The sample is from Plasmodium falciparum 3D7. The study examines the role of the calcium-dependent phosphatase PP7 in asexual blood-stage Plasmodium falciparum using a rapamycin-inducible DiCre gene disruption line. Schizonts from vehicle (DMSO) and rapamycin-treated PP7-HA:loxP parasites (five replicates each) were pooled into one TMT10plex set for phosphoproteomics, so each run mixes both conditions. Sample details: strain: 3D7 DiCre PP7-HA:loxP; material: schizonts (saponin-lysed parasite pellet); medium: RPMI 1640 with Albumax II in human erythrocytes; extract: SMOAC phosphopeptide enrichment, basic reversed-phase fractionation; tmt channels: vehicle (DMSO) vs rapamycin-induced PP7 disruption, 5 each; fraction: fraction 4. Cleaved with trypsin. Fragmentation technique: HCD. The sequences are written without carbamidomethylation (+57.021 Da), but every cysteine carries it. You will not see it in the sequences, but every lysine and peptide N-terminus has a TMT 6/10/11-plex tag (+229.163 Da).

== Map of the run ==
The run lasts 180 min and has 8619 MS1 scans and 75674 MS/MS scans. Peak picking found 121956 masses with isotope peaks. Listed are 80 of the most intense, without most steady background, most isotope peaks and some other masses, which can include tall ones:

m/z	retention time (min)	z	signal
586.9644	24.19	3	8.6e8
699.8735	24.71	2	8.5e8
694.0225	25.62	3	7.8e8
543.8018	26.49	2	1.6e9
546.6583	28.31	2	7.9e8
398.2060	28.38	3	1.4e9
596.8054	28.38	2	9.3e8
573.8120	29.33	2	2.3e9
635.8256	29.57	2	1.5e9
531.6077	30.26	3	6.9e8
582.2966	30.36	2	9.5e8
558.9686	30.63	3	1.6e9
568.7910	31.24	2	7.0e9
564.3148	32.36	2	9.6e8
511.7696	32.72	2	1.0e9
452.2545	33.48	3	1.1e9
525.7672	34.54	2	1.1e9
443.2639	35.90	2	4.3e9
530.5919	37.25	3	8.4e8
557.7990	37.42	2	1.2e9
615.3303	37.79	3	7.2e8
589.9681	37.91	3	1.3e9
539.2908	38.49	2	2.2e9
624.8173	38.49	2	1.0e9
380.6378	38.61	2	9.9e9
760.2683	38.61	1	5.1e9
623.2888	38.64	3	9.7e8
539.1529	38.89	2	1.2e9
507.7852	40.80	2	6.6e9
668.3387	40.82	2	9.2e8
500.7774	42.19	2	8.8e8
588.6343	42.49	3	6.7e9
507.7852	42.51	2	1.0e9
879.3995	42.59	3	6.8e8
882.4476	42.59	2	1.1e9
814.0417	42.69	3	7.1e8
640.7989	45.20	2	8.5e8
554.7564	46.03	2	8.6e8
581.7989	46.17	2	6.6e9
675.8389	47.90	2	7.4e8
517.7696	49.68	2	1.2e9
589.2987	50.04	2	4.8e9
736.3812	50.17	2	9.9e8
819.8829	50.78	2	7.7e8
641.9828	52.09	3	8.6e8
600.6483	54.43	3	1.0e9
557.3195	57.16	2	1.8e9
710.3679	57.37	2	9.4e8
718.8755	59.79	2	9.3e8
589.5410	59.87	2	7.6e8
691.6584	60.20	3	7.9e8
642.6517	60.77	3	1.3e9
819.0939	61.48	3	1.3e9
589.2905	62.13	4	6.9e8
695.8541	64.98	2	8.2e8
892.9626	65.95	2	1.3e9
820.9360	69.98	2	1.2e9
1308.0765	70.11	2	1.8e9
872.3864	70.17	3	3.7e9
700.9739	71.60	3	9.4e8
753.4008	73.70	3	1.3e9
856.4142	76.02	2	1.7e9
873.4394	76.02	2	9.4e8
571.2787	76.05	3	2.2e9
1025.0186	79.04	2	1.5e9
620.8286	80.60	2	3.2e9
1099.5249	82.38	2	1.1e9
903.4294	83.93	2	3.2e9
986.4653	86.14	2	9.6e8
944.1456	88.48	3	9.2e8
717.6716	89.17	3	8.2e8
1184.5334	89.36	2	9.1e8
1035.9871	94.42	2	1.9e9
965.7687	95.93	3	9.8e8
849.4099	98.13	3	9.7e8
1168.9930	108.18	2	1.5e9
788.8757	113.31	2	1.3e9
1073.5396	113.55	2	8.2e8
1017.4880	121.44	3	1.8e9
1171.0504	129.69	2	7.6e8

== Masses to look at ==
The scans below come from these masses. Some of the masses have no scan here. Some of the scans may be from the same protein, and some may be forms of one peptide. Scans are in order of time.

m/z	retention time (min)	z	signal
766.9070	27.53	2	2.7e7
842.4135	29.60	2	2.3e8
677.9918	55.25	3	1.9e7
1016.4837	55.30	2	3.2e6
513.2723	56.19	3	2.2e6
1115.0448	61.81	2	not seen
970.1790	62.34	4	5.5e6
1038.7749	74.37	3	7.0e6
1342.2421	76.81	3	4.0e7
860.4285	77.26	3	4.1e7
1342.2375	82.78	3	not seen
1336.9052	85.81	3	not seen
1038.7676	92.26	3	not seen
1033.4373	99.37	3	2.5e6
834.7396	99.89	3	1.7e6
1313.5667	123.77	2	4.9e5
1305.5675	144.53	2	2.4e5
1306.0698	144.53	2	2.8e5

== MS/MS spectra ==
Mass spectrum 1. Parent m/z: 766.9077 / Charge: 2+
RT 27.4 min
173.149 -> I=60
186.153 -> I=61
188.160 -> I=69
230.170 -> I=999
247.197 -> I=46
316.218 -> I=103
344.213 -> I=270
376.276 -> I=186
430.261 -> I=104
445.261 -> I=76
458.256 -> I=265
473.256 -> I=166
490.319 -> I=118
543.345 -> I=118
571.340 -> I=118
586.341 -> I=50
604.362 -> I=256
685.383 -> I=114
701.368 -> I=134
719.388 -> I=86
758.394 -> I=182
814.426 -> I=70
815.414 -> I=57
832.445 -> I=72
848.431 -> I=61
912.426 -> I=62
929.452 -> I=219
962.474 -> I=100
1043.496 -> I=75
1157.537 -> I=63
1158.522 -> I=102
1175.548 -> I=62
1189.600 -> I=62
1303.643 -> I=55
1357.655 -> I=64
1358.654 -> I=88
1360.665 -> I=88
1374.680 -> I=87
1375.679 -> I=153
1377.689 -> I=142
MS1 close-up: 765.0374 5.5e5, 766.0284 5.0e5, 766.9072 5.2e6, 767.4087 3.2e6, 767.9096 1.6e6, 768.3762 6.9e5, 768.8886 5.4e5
Possible sequences:
#1 NNLNEDNNK, 99%
From: Transmembrane emp24 domain-containing protein, putative (PF3D7_0422100, Q8IFP5)
Peak assignments: tag ion = 230.170; a1 = 316.218; b1 = 344.213; y1 = 376.276; a2 = 430.261; b2 = 458.256; y2 = 490.319; a3 = 543.345; b3 = 571.340; y3 = 604.362; b4 = 685.383; y4 = 719.388; parent-17^2+ = 758.394; b5 = 814.426; y5 = 848.431; b6-17 = 912.426; b6 = 929.452; y6 = 962.474; b7 = 1043.496; b8 = 1157.537; y8 = 1189.600

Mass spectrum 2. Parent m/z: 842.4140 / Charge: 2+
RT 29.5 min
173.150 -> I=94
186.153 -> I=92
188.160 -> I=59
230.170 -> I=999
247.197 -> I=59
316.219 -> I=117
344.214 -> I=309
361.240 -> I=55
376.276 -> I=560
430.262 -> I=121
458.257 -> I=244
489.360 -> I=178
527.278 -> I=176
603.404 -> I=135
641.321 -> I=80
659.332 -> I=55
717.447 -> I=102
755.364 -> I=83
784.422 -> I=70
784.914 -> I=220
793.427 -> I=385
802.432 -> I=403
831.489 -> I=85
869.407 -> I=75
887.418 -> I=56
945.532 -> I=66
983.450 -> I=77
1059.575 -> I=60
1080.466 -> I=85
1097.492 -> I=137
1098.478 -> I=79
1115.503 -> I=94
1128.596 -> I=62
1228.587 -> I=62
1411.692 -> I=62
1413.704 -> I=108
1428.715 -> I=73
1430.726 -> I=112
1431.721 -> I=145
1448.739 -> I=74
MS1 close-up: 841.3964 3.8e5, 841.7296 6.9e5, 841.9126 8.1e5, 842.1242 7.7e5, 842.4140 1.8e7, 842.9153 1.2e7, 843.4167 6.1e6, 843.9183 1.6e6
Possible sequences:
#1 NNS(+79.97)NNNNNIK, 99%
From: Zinc finger protein, putative (PF3D7_1468400, A0A144A3J8)
Peak assignments: tag ion = 230.170; a1 = 316.219; b1 = 344.214; y1 = 376.276; a2 = 430.262; b2 = 458.257; y2 = 489.360; b3-98 = 527.278; y3 = 603.404; b4-98 = 641.321; y4 = 717.447; b5-98 = 755.364; parent-98^2+ = 793.427; y5 = 831.489; b6-98 = 869.407; y6 = 945.532; b7-98 = 983.450; y7 = 1059.575; b8-98 = 1097.492; y8-98 = 1128.596

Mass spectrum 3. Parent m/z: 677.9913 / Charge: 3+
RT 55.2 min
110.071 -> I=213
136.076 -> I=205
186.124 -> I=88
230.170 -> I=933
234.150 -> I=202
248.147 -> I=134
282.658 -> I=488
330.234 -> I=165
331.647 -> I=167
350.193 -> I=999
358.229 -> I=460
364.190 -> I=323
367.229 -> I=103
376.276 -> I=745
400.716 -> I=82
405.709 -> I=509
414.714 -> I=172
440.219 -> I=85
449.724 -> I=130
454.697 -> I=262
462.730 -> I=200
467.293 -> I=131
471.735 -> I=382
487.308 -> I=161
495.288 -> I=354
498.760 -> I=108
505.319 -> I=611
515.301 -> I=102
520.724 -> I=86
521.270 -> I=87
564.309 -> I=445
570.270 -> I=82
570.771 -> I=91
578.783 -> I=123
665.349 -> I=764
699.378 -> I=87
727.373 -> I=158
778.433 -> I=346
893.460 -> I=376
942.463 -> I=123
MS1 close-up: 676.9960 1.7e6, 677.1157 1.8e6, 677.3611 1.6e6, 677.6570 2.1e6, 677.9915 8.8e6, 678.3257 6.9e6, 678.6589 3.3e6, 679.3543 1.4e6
Possible sequences:
#1 QHS(+79.97)YTNVDLCEK, 99%
From: Uncharacterized protein (PF3D7_0406000, Q8I1W8)
Peak assignments: imm H = 110.071; imm Y = 136.076; tag ion = 230.170; b2^2+ = 248.147; b3-98^2+ = 282.658; a1 = 330.234; b3^2+ = 331.647; b1 = 358.229; b4-98^2+ = 364.190; y1 = 376.276; b5-98^2+ = 414.714; b5-18^2+ = 454.697; a2 = 467.293; b6-98^2+ = 471.735; y2-18 = 487.308; b2 = 495.288; y2 = 505.319; b6^2+ = 520.724; b7-98^2+ = 521.270; b3-98 = 564.309; b8-98^2+ = 578.783; y3 = 665.349; b4-98 = 727.373; y4 = 778.433; y5 = 893.460; b6-98 = 942.463

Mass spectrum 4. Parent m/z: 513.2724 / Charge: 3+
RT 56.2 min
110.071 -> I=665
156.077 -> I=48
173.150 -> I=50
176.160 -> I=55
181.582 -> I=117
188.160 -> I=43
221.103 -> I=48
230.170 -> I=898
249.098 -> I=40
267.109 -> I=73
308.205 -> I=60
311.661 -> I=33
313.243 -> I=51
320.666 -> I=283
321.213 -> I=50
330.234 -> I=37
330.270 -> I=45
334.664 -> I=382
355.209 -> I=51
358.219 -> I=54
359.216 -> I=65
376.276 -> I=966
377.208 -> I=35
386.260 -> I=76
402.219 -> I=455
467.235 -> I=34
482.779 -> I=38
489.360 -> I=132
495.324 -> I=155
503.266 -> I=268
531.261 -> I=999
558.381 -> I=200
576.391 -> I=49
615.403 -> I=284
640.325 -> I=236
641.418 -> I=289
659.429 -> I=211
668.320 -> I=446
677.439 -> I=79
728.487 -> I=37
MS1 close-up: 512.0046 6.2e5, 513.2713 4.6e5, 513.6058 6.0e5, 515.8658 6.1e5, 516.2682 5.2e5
Possible sequences:
#1 GDEHIT(+79.97)SLK, 85%
#2 GDEHITS(+79.97)LK, 15%
Same sequence; the site is what is uncertain.
From: Uncharacterized protein (PF3D7_0406000, Q8I1W8)
Peak assignments, assuming the first: imm H = 110.071; tag ion = 230.170; internal-EH-18 = 249.098; internal-EH = 267.109; b4^2+ = 334.664; y1 = 376.276; b2 = 402.219; y2 = 489.360; a3 = 503.266; b3 = 531.261; y3-18 = 558.381; y3 = 576.391; a4 = 640.325; y4-98 = 659.429; b4 = 668.320

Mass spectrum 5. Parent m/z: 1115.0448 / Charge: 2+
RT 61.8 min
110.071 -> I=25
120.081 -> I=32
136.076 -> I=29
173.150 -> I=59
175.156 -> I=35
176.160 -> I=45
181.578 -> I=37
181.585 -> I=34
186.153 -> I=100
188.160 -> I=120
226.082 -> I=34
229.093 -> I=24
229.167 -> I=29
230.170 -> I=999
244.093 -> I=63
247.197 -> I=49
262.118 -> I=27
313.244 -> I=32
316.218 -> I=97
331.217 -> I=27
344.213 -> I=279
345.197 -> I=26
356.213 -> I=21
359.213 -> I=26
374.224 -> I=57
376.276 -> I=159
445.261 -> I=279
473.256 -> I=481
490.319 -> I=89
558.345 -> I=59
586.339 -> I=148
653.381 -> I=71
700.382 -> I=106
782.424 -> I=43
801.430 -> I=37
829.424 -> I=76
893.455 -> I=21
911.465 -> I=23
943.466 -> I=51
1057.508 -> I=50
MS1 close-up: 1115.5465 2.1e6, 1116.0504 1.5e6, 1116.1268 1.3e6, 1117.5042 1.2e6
Possible sequences:
#1 NEINENNFNEEYNK, 99%
From: Transmembrane emp24 domain-containing protein, putative (PF3D7_0422100, Q8IFP5)
Peak assignments: imm F = 120.081; imm Y = 136.076; internal-NE-18 = 226.082; internal-NN = 229.093; tag ion = 230.170; internal-NE = 244.093; internal-NF = 262.118; a1 = 316.218; b1 = 344.213; y1 = 376.276; a2 = 445.261; b2 = 473.256; y2 = 490.319; a3 = 558.345; b3 = 586.339; y3 = 653.381; b4 = 700.382; y4 = 782.424; a5 = 801.430; b5 = 829.424; y5-18 = 893.455; y5 = 911.465; b6 = 943.466; b7 = 1057.508

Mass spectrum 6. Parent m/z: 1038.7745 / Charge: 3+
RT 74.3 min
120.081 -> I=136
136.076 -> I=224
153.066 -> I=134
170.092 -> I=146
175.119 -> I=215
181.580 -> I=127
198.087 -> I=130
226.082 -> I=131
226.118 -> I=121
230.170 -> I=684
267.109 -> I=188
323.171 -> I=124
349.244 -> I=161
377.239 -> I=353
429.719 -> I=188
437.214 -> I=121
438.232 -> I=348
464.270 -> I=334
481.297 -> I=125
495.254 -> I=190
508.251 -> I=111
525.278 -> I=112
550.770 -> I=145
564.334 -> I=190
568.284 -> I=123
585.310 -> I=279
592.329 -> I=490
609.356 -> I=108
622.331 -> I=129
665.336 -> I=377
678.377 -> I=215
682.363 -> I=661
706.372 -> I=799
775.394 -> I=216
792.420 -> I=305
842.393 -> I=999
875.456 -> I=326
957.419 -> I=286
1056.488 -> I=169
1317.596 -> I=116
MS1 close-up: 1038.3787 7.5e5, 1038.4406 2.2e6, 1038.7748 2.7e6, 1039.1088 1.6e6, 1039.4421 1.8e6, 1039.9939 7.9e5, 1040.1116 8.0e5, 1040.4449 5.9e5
Possible sequences:
#1 FSQNS(+79.97)M(+15.99)NQENYENFVDCPPQNAR, 85%
#2 FSQNSM(+15.99)NQENY(+79.97)ENFVDCPPQNAR, 5%
Same sequence; the site is what is uncertain.
From: Inner membrane complex protein 1e, putative (PF3D7_0304100, O97229)
Peak assignments, assuming the first: imm F = 120.081; imm Y = 136.076; y1 = 175.119; internal-PQ = 226.118; tag ion = 230.170; internal-PPQ = 323.171; a1 = 349.244; b1 = 377.239; internal-PPQN = 437.214; b2 = 464.270; internal-PPQNA = 508.251; a3 = 564.334; y5-17 = 568.284; y5 = 585.310; b3 = 592.329; y6-17 = 665.336; a4 = 678.377; y6 = 682.363; b4 = 706.372; b5-98 = 775.394; y7 = 842.393; y8 = 957.419; y9 = 1056.488; y11 = 1317.596

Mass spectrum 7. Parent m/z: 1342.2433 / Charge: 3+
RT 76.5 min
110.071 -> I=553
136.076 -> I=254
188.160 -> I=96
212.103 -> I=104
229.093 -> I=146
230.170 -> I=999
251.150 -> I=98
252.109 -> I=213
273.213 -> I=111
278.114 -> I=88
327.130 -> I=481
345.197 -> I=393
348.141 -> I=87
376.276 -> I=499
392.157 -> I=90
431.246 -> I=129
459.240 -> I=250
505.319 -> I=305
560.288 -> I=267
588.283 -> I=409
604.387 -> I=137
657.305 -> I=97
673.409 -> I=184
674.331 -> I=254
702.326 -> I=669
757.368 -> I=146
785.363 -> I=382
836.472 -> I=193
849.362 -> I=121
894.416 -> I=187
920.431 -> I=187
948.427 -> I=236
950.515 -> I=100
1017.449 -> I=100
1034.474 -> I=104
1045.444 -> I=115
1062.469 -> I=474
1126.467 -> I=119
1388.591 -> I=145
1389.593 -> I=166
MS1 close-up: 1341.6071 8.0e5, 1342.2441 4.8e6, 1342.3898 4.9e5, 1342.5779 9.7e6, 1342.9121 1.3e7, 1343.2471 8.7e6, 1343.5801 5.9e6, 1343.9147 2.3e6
Possible sequences:
#1 DNENM(+15.99)YNPNDIHNNNYNNYYTNNYS(+79.97)VEK, 90%
From: Inner membrane complex protein 1e, putative (PF3D7_0304100, O97229)
Peak assignments: imm H = 110.071; imm Y = 136.076; internal-NP = 212.103; internal-NN = 229.093; tag ion = 230.170; internal-IH = 251.150; internal-HN = 252.109; internal-YN = 278.114; internal-PND = 327.130; b1 = 345.197; y1 = 376.276; internal-NNY = 392.157; a2 = 431.246; b2 = 459.240; y2 = 505.319; a3 = 560.288; b3 = 588.283; y3 = 604.387; y4-98 = 673.409; a4 = 674.331; b4 = 702.326; b5-64 = 785.363; y5-98 = 836.472; b5 = 849.362; b6-64 = 948.427; y6-98 = 950.515; b7-64 = 1062.469; b7 = 1126.467; b10-64 = 1388.591; b10-64 13C = 1389.593

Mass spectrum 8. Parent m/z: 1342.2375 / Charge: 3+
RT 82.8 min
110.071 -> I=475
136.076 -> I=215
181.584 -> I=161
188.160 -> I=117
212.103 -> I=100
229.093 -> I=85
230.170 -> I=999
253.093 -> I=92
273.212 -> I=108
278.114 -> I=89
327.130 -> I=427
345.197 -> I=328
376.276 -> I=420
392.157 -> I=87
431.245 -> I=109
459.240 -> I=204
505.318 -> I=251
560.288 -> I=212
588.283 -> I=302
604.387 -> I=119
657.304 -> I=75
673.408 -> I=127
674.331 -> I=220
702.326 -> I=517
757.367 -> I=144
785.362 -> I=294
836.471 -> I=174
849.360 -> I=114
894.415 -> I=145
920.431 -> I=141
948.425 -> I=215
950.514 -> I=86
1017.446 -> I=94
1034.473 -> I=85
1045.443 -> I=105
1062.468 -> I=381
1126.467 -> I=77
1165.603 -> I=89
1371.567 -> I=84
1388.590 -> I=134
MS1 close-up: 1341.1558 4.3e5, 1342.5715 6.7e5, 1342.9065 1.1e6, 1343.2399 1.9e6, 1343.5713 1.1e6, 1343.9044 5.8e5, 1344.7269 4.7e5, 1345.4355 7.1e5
Same precursor as scan 7, but 6 min later. Shared peaks include that scan's b2, b3, b4, b5, b7, y1, y2 and y3.
Possible sequences:
#1 DNENM(+15.99)YNPNDIHNNNYNNYYTNNYS(+79.97)VEK, 90%
From: Inner membrane complex protein 1e, putative (PF3D7_0304100, O97229)
Peak assignments: imm H = 110.071; imm Y = 136.076; internal-NP = 212.103; internal-NN = 229.093; tag ion = 230.170; internal-YN = 278.114; internal-PND = 327.130; b1 = 345.197; y1 = 376.276; internal-NNY = 392.157; a2 = 431.245; b2 = 459.240; y2 = 505.318; a3 = 560.288; b3 = 588.283; y3 = 604.387; y4-98 = 673.408; a4 = 674.331; b4 = 702.326; b5-64 = 785.362; y5-98 = 836.471; b5 = 849.360; b6-64 = 948.425; y6-98 = 950.514; b7-64 = 1062.468; b7 = 1126.467; y8-98 = 1165.603; b10-64 = 1388.590

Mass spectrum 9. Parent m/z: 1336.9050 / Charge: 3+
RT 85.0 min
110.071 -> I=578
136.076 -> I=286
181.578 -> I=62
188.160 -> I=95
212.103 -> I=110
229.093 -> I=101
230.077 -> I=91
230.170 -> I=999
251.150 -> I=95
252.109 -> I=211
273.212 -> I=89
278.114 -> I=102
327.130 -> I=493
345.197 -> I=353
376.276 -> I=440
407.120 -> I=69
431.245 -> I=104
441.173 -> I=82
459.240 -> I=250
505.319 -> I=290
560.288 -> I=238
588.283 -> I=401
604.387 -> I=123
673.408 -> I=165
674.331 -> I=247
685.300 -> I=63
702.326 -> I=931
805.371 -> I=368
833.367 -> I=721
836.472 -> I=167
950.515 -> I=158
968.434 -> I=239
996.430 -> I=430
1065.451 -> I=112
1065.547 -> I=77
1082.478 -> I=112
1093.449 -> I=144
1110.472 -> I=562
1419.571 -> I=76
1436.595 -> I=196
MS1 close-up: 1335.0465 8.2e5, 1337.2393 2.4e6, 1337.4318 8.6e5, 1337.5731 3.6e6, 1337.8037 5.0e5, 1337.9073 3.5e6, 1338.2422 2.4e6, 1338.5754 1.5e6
Against scan 8, the neutral mass is about 16.00 Da lighter. Shared peaks include that scan's b1, b2, b3, b4, y1, y2 and y3. Shifted by that mass: scan 8's b5 to 833.367, b7 to 1110.472.
Possible sequences:
#1 DNENMYNPNDIHNNNYNNYYTNNYS(+79.97)VEK, 99%
From: Inner membrane complex protein 1e, putative (PF3D7_0304100, O97229)
Peak assignments: imm H = 110.071; imm Y = 136.076; internal-NP = 212.103; internal-NN = 229.093; internal-ND = 230.077; tag ion = 230.170; internal-IH = 251.150; internal-HN = 252.109; internal-YN = 278.114; internal-PND = 327.130; b1 = 345.197; y1 = 376.276; a2 = 431.245; internal-NPND = 441.173; b2 = 459.240; y2 = 505.319; a3 = 560.288; b3 = 588.283; y3 = 604.387; y4-98 = 673.408; a4 = 674.331; b4-17 = 685.300; b4 = 702.326; a5 = 805.371; b5 = 833.367; y5-98 = 836.472; y6-98 = 950.515; a6 = 968.434; b6 = 996.430; a7 = 1082.478; b7-17 = 1093.449; b7 = 1110.472; b10-17 = 1419.571; b10 = 1436.595

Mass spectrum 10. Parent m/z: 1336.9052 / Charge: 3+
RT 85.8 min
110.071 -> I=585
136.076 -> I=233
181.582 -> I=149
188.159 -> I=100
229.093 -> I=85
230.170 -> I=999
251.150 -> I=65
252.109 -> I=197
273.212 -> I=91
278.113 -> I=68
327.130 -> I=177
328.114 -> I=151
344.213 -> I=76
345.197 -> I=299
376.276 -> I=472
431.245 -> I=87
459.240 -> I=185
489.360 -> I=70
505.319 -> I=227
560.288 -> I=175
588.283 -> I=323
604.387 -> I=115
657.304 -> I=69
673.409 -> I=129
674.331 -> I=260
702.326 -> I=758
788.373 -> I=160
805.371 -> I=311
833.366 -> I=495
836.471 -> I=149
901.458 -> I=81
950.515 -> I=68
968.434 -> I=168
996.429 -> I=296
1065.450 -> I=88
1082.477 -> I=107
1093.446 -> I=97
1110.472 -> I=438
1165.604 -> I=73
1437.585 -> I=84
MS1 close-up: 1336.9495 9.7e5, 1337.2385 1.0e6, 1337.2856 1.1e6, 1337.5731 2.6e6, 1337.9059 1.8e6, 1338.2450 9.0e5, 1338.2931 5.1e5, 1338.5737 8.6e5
Same precursor as scan 9. Shared peaks include that scan's b3, b4, b5, b6, b7, y1, y2 and y3.
Possible sequences:
#1 DNENMYNPNDIHNNNYNNYYTNNYS(+79.97)VEK, 99%
From: Inner membrane complex protein 1e, putative (PF3D7_0304100, O97229)
Peak assignments: imm H = 110.071; imm Y = 136.076; internal-NN = 229.093; tag ion = 230.170; internal-IH = 251.150; internal-HN = 252.109; internal-YN = 278.113; internal-PND = 327.130; b1 = 345.197; y1 = 376.276; a2 = 431.245; b2 = 459.240; y2 = 505.319; a3 = 560.288; b3 = 588.283; y3 = 604.387; y4-98 = 673.409; a4 = 674.331; b4 = 702.326; a5 = 805.371; b5 = 833.366; y5-98 = 836.471; y6-98 = 950.515; a6 = 968.434; b6 = 996.429; a7 = 1082.477; b7-17 = 1093.446; b7 = 1110.472; y8-98 = 1165.604

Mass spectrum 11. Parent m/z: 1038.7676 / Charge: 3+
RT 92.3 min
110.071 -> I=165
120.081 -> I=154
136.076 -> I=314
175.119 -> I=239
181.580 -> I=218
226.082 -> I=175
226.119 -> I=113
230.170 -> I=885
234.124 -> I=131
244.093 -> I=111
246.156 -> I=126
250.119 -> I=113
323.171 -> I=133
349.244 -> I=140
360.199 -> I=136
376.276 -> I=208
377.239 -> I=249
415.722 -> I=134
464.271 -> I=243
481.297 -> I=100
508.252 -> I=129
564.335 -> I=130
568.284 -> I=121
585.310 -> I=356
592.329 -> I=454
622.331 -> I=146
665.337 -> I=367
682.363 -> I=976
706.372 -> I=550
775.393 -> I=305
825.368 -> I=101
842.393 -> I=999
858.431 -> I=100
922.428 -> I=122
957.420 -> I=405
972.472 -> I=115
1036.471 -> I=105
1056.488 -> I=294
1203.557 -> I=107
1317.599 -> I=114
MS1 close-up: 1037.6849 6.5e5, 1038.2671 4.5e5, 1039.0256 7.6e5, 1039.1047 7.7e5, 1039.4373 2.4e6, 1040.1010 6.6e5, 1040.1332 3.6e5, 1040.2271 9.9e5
Same precursor as scan 6, but 18 min later. Shared peaks include scan 6's b4, y1, y5, y6, y7, y8, y9 and y11.
Possible sequences:
#1 FSQNS(+79.97)M(+15.99)NQENYENFVDCPPQNAR, 98%
From: Inner membrane complex protein 1e, putative (PF3D7_0304100, O97229)
Peak assignments: imm F = 120.081; imm Y = 136.076; y1 = 175.119; internal-EN-18 = 226.082; internal-PQ = 226.119; tag ion = 230.170; internal-EN = 244.093; y2 = 246.156; internal-PPQ = 323.171; a1 = 349.244; y3 = 360.199; b1 = 377.239; b2 = 464.271; internal-PPQNA = 508.252; a3 = 564.335; y5-17 = 568.284; y5 = 585.310; b3 = 592.329; y6-17 = 665.337; y6 = 682.363; b4 = 706.372; b5-98 = 775.393; y7-17 = 825.368; y7 = 842.393; b6-98 = 922.428; y8 = 957.420; b7-98 = 1036.471; y9 = 1056.488; y10 = 1203.557; y11 = 1317.599

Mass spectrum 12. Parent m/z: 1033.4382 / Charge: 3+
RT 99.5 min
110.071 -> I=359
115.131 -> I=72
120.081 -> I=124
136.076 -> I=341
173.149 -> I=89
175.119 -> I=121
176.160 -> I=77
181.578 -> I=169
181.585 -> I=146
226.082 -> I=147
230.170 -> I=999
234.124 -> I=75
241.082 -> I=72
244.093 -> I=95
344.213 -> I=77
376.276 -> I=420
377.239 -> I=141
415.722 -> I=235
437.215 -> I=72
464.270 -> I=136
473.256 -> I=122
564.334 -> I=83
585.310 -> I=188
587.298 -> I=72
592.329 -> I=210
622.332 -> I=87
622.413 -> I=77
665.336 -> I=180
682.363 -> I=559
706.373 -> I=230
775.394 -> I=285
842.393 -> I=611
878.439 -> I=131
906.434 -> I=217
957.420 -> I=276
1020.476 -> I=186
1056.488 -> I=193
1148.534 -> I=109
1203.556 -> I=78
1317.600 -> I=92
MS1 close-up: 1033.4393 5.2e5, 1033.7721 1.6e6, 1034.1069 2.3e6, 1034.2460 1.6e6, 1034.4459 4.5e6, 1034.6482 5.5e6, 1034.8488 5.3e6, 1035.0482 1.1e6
Compared with scan 11, the neutral mass is about 15.99 Da lighter. Recurring here: scan 11's y1, y5, y6, y7, y8, y9, y10 and y11.
Possible sequences:
#1 FSQNS(+79.97)MNQENYENFVDCPPQNAR, 99%
From: Inner membrane complex protein 1e, putative (PF3D7_0304100, O97229)
Peak assignments: imm F = 120.081; imm Y = 136.076; y1 = 175.119; internal-EN-18 = 226.082; tag ion = 230.170; internal-EN = 244.093; b1 = 377.239; internal-PPQN = 437.215; b2 = 464.270; a3 = 564.334; y5 = 585.310; b3 = 592.329; y6-17 = 665.336; y6 = 682.363; b4 = 706.373; b5-98 = 775.394; y7 = 842.393; b6-98 = 906.434; y8 = 957.420; b7-98 = 1020.476; y9 = 1056.488; b8-98 = 1148.534; y10 = 1203.556; y11 = 1317.600

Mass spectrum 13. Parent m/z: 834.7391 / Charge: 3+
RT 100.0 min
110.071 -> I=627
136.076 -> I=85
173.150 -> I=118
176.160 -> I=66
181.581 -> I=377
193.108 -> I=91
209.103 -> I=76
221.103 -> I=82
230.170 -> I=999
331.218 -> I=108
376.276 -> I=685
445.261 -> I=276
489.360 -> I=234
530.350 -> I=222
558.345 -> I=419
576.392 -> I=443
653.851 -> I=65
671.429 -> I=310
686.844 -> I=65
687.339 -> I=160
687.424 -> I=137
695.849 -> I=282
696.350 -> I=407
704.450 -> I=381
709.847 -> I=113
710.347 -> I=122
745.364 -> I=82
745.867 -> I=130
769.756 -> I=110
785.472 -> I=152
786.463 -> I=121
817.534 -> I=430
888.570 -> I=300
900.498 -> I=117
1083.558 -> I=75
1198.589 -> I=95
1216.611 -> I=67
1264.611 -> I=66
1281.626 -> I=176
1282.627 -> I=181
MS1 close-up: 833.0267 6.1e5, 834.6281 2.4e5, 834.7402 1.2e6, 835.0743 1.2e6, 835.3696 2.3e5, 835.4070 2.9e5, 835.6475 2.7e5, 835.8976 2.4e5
Possible sequences:
#1 TNIINDS(+79.97)NDT(+79.97)HALQSLK, 99%
From: Zinc finger protein, putative (PF3D7_1468400, A0A144A3J8)
Peak assignments: imm H = 110.071; internal-HA = 209.103; tag ion = 230.170; b1 = 331.218; y1 = 376.276; b2 = 445.261; y2 = 489.360; a3 = 530.350; b3 = 558.345; y3 = 576.392; b4 = 671.429; y4-17 = 687.424; y4 = 704.450; y10-17^2+ = 709.847; y10-17^2+ 13C = 710.347; b5 = 785.472; y5 = 817.534; y6 = 888.570; b6 = 900.498; b8-98 = 1083.558; b9-98 = 1198.589

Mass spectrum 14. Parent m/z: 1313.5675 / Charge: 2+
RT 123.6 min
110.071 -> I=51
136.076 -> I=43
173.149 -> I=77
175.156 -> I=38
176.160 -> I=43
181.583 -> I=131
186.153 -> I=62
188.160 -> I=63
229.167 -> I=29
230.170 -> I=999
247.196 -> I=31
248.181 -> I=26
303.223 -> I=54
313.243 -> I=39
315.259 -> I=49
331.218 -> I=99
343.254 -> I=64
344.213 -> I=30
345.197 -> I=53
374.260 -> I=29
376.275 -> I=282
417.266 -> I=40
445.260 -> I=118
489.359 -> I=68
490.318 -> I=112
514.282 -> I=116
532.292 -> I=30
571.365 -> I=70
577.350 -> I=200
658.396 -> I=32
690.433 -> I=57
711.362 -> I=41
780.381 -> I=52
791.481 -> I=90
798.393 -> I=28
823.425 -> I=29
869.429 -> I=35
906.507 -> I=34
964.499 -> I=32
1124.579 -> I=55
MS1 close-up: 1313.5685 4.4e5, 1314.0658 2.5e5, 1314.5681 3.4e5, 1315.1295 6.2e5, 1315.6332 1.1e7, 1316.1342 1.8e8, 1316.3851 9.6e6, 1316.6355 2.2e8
Possible sequences:
#1 TNS(+79.97)M(+15.99)NS(+79.97)AIYDSMDTISNK, 40%
#2 TNSM(+15.99)NS(+79.97)AIY(+79.97)DSMDTISNK, 35%
#3 TNS(+79.97)M(+15.99)NSAIY(+79.97)DSMDTISNK, 15%
Same sequence; the site is what is uncertain.
From: Zinc finger protein, putative (PF3D7_1468400, A0A144A3J8)
Peak assignments, assuming the first: imm Y = 136.076; tag ion = 230.170; a1 = 303.223; b1 = 331.218; y1 = 376.275; a2 = 417.266; b2 = 445.260; y2 = 490.318; b3-98 = 514.282; y3 = 577.350; y4 = 690.433; y5 = 791.481; y6 = 906.507; y8 = 1124.579

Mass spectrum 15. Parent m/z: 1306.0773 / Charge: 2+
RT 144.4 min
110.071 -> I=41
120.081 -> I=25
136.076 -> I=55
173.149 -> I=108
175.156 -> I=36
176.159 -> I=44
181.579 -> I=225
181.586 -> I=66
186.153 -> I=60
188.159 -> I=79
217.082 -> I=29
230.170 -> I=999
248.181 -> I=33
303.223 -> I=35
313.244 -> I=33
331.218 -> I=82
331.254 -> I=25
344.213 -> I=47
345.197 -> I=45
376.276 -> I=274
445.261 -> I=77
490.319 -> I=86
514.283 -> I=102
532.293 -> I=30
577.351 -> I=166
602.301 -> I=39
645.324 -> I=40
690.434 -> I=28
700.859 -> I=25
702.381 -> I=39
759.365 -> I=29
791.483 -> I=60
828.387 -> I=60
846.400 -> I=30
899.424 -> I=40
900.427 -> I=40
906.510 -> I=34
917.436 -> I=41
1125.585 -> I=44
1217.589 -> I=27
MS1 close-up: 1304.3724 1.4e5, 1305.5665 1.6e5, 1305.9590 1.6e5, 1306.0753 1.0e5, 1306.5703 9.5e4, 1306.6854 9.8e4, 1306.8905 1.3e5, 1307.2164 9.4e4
Possible sequences:
#1 TNS(+79.97)MNSAIYDS(+79.97)MDTISNK isolated at M+1, 35%
#2 TNS(+79.97)MNSAIY(+79.97)DSMDTISNK isolated at M+1, 25%
#3 TNSMNS(+79.97)AIYDS(+79.97)MDTISNK isolated at M+1, 15%
#4 TNSMNS(+79.97)AIY(+79.97)DSMDTISNK isolated at M+1, 10%
Same sequence; the site is what is uncertain.
From: Zinc finger protein, putative (PF3D7_1468400, A0A144A3J8)
Peak assignments, assuming the first: imm Y = 136.076; tag ion = 230.170; a1 = 303.223; b1 = 331.218; y1 = 376.276; b2 = 445.261; y2 = 490.319; b3-98 = 514.283; y3 = 577.351; b4-98 = 645.324; y4 = 690.434; b5-98 = 759.365; y5 = 791.483; b6-98 = 846.400; y6 = 906.510; b7-98 = 917.436

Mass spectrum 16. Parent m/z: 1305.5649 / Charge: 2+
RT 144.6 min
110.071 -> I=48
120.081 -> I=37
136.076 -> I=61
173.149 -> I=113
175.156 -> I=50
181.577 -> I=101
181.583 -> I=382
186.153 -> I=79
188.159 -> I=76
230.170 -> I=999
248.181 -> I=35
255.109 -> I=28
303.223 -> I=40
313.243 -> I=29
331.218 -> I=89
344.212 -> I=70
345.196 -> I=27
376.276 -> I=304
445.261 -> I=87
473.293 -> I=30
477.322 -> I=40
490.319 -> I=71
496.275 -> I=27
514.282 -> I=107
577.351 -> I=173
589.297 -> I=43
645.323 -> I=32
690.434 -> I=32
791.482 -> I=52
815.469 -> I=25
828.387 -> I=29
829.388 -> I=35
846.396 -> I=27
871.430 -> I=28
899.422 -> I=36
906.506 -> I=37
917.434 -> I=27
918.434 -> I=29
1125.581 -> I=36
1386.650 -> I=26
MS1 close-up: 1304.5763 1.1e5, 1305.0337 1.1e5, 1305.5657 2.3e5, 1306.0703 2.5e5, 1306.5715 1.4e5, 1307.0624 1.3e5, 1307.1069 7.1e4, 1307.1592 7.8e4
Possible sequences:
#1 TNS(+79.97)MNSAIYDS(+79.97)MDTISNK, 55%
#2 TNS(+79.97)MNSAIY(+79.97)DSMDTISNK, 30%
#3 TNSMNS(+79.97)AIYDS(+79.97)MDTISNK, 5%
Same sequence; the site is what is uncertain.
From: Zinc finger protein, putative (PF3D7_1468400, A0A144A3J8)
Peak assignments, assuming the first: imm Y = 136.076; tag ion = 230.170; a1 = 303.223; b1 = 331.218; y1 = 376.276; b2 = 445.261; y2-17 = 473.293; y2 = 490.319; b3-98 = 514.282; y3 = 577.351; b4-98 = 645.323; y4 = 690.434; y5 = 791.482; b6-98 = 846.396; y6 = 906.506; b7-98 = 917.434; b7-98 13C = 918.434

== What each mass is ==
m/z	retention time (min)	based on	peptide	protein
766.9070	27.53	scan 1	NNLNEDNNK	Transmembrane emp24 domain-containing protein, putative (Q8IFP5)
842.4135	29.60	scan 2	NNS(+79.97)NNNNNIK	Zinc finger protein, putative (A0A144A3J8)
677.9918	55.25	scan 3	QHS(+79.97)YTNVDLCEK	Uncharacterized protein (Q8I1W8)
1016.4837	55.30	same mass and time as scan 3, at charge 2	QHS(+79.97)YTNVDLCEK	Uncharacterized protein (Q8I1W8)
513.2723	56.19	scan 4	GDEHIT(+79.97)SLK (site uncertain)	Uncharacterized protein (Q8I1W8)
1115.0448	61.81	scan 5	NEINENNFNEEYNK	Transmembrane emp24 domain-containing protein, putative (Q8IFP5)
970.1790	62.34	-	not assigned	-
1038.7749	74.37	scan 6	FSQNS(+79.97)M(+15.99)NQENYENFVDCPPQNAR (site uncertain)	Inner membrane complex protein 1e, putative (O97229)
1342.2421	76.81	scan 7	DNENM(+15.99)YNPNDIHNNNYNNYYTNNYS(+79.97)VEK	Inner membrane complex protein 1e, putative (O97229)
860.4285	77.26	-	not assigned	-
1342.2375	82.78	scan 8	DNENM(+15.99)YNPNDIHNNNYNNYYTNNYS(+79.97)VEK	Inner membrane complex protein 1e, putative (O97229)
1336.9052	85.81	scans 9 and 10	DNENMYNPNDIHNNNYNNYYTNNYS(+79.97)VEK	Inner membrane complex protein 1e, putative (O97229)
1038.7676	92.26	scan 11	FSQNS(+79.97)M(+15.99)NQENYENFVDCPPQNAR	Inner membrane complex protein 1e, putative (O97229)
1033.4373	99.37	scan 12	FSQNS(+79.97)MNQENYENFVDCPPQNAR	Inner membrane complex protein 1e, putative (O97229)
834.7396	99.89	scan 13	TNIINDS(+79.97)NDT(+79.97)HALQSLK	Zinc finger protein, putative (A0A144A3J8)
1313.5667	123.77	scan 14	TNS(+79.97)M(+15.99)NS(+79.97)AIYDSMDTISNK (site uncertain)	Zinc finger protein, putative (A0A144A3J8)
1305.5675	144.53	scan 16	TNS(+79.97)MNSAIYDS(+79.97)MDTISNK (site uncertain)	Zinc finger protein, putative (A0A144A3J8)
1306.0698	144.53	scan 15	TNS(+79.97)MNSAIYDS(+79.97)MDTISNK isolated at M+1 (site uncertain)	Zinc finger protein, putative (A0A144A3J8)

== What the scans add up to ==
- Scans 1 and 5: 2 peptides of Transmembrane emp24 domain-containing protein, putative (PF3D7_0422100, Q8IFP5). These scans cover residues 119-132 and 161-169 of its 385 residues.
- Scans 2, 13, 14, 15 and 16: 3 peptides of Zinc finger protein, putative (PF3D7_1468400, A0A144A3J8). These scans cover residues 202-219, 386-395 and 803-819 of its 862 residues.
- Scans 3 and 4: 2 peptides of Uncharacterized protein (PF3D7_0406000, Q8I1W8). These scans cover residues 245-253 and 261-272 of its 508 residues.
- Scans 6, 7, 8, 9, 10, 11 and 12: 2 peptides of Inner membrane complex protein 1e, putative (PF3D7_0304100, O97229). These scans cover residues 35-62 and 65-87 of its 525 residues.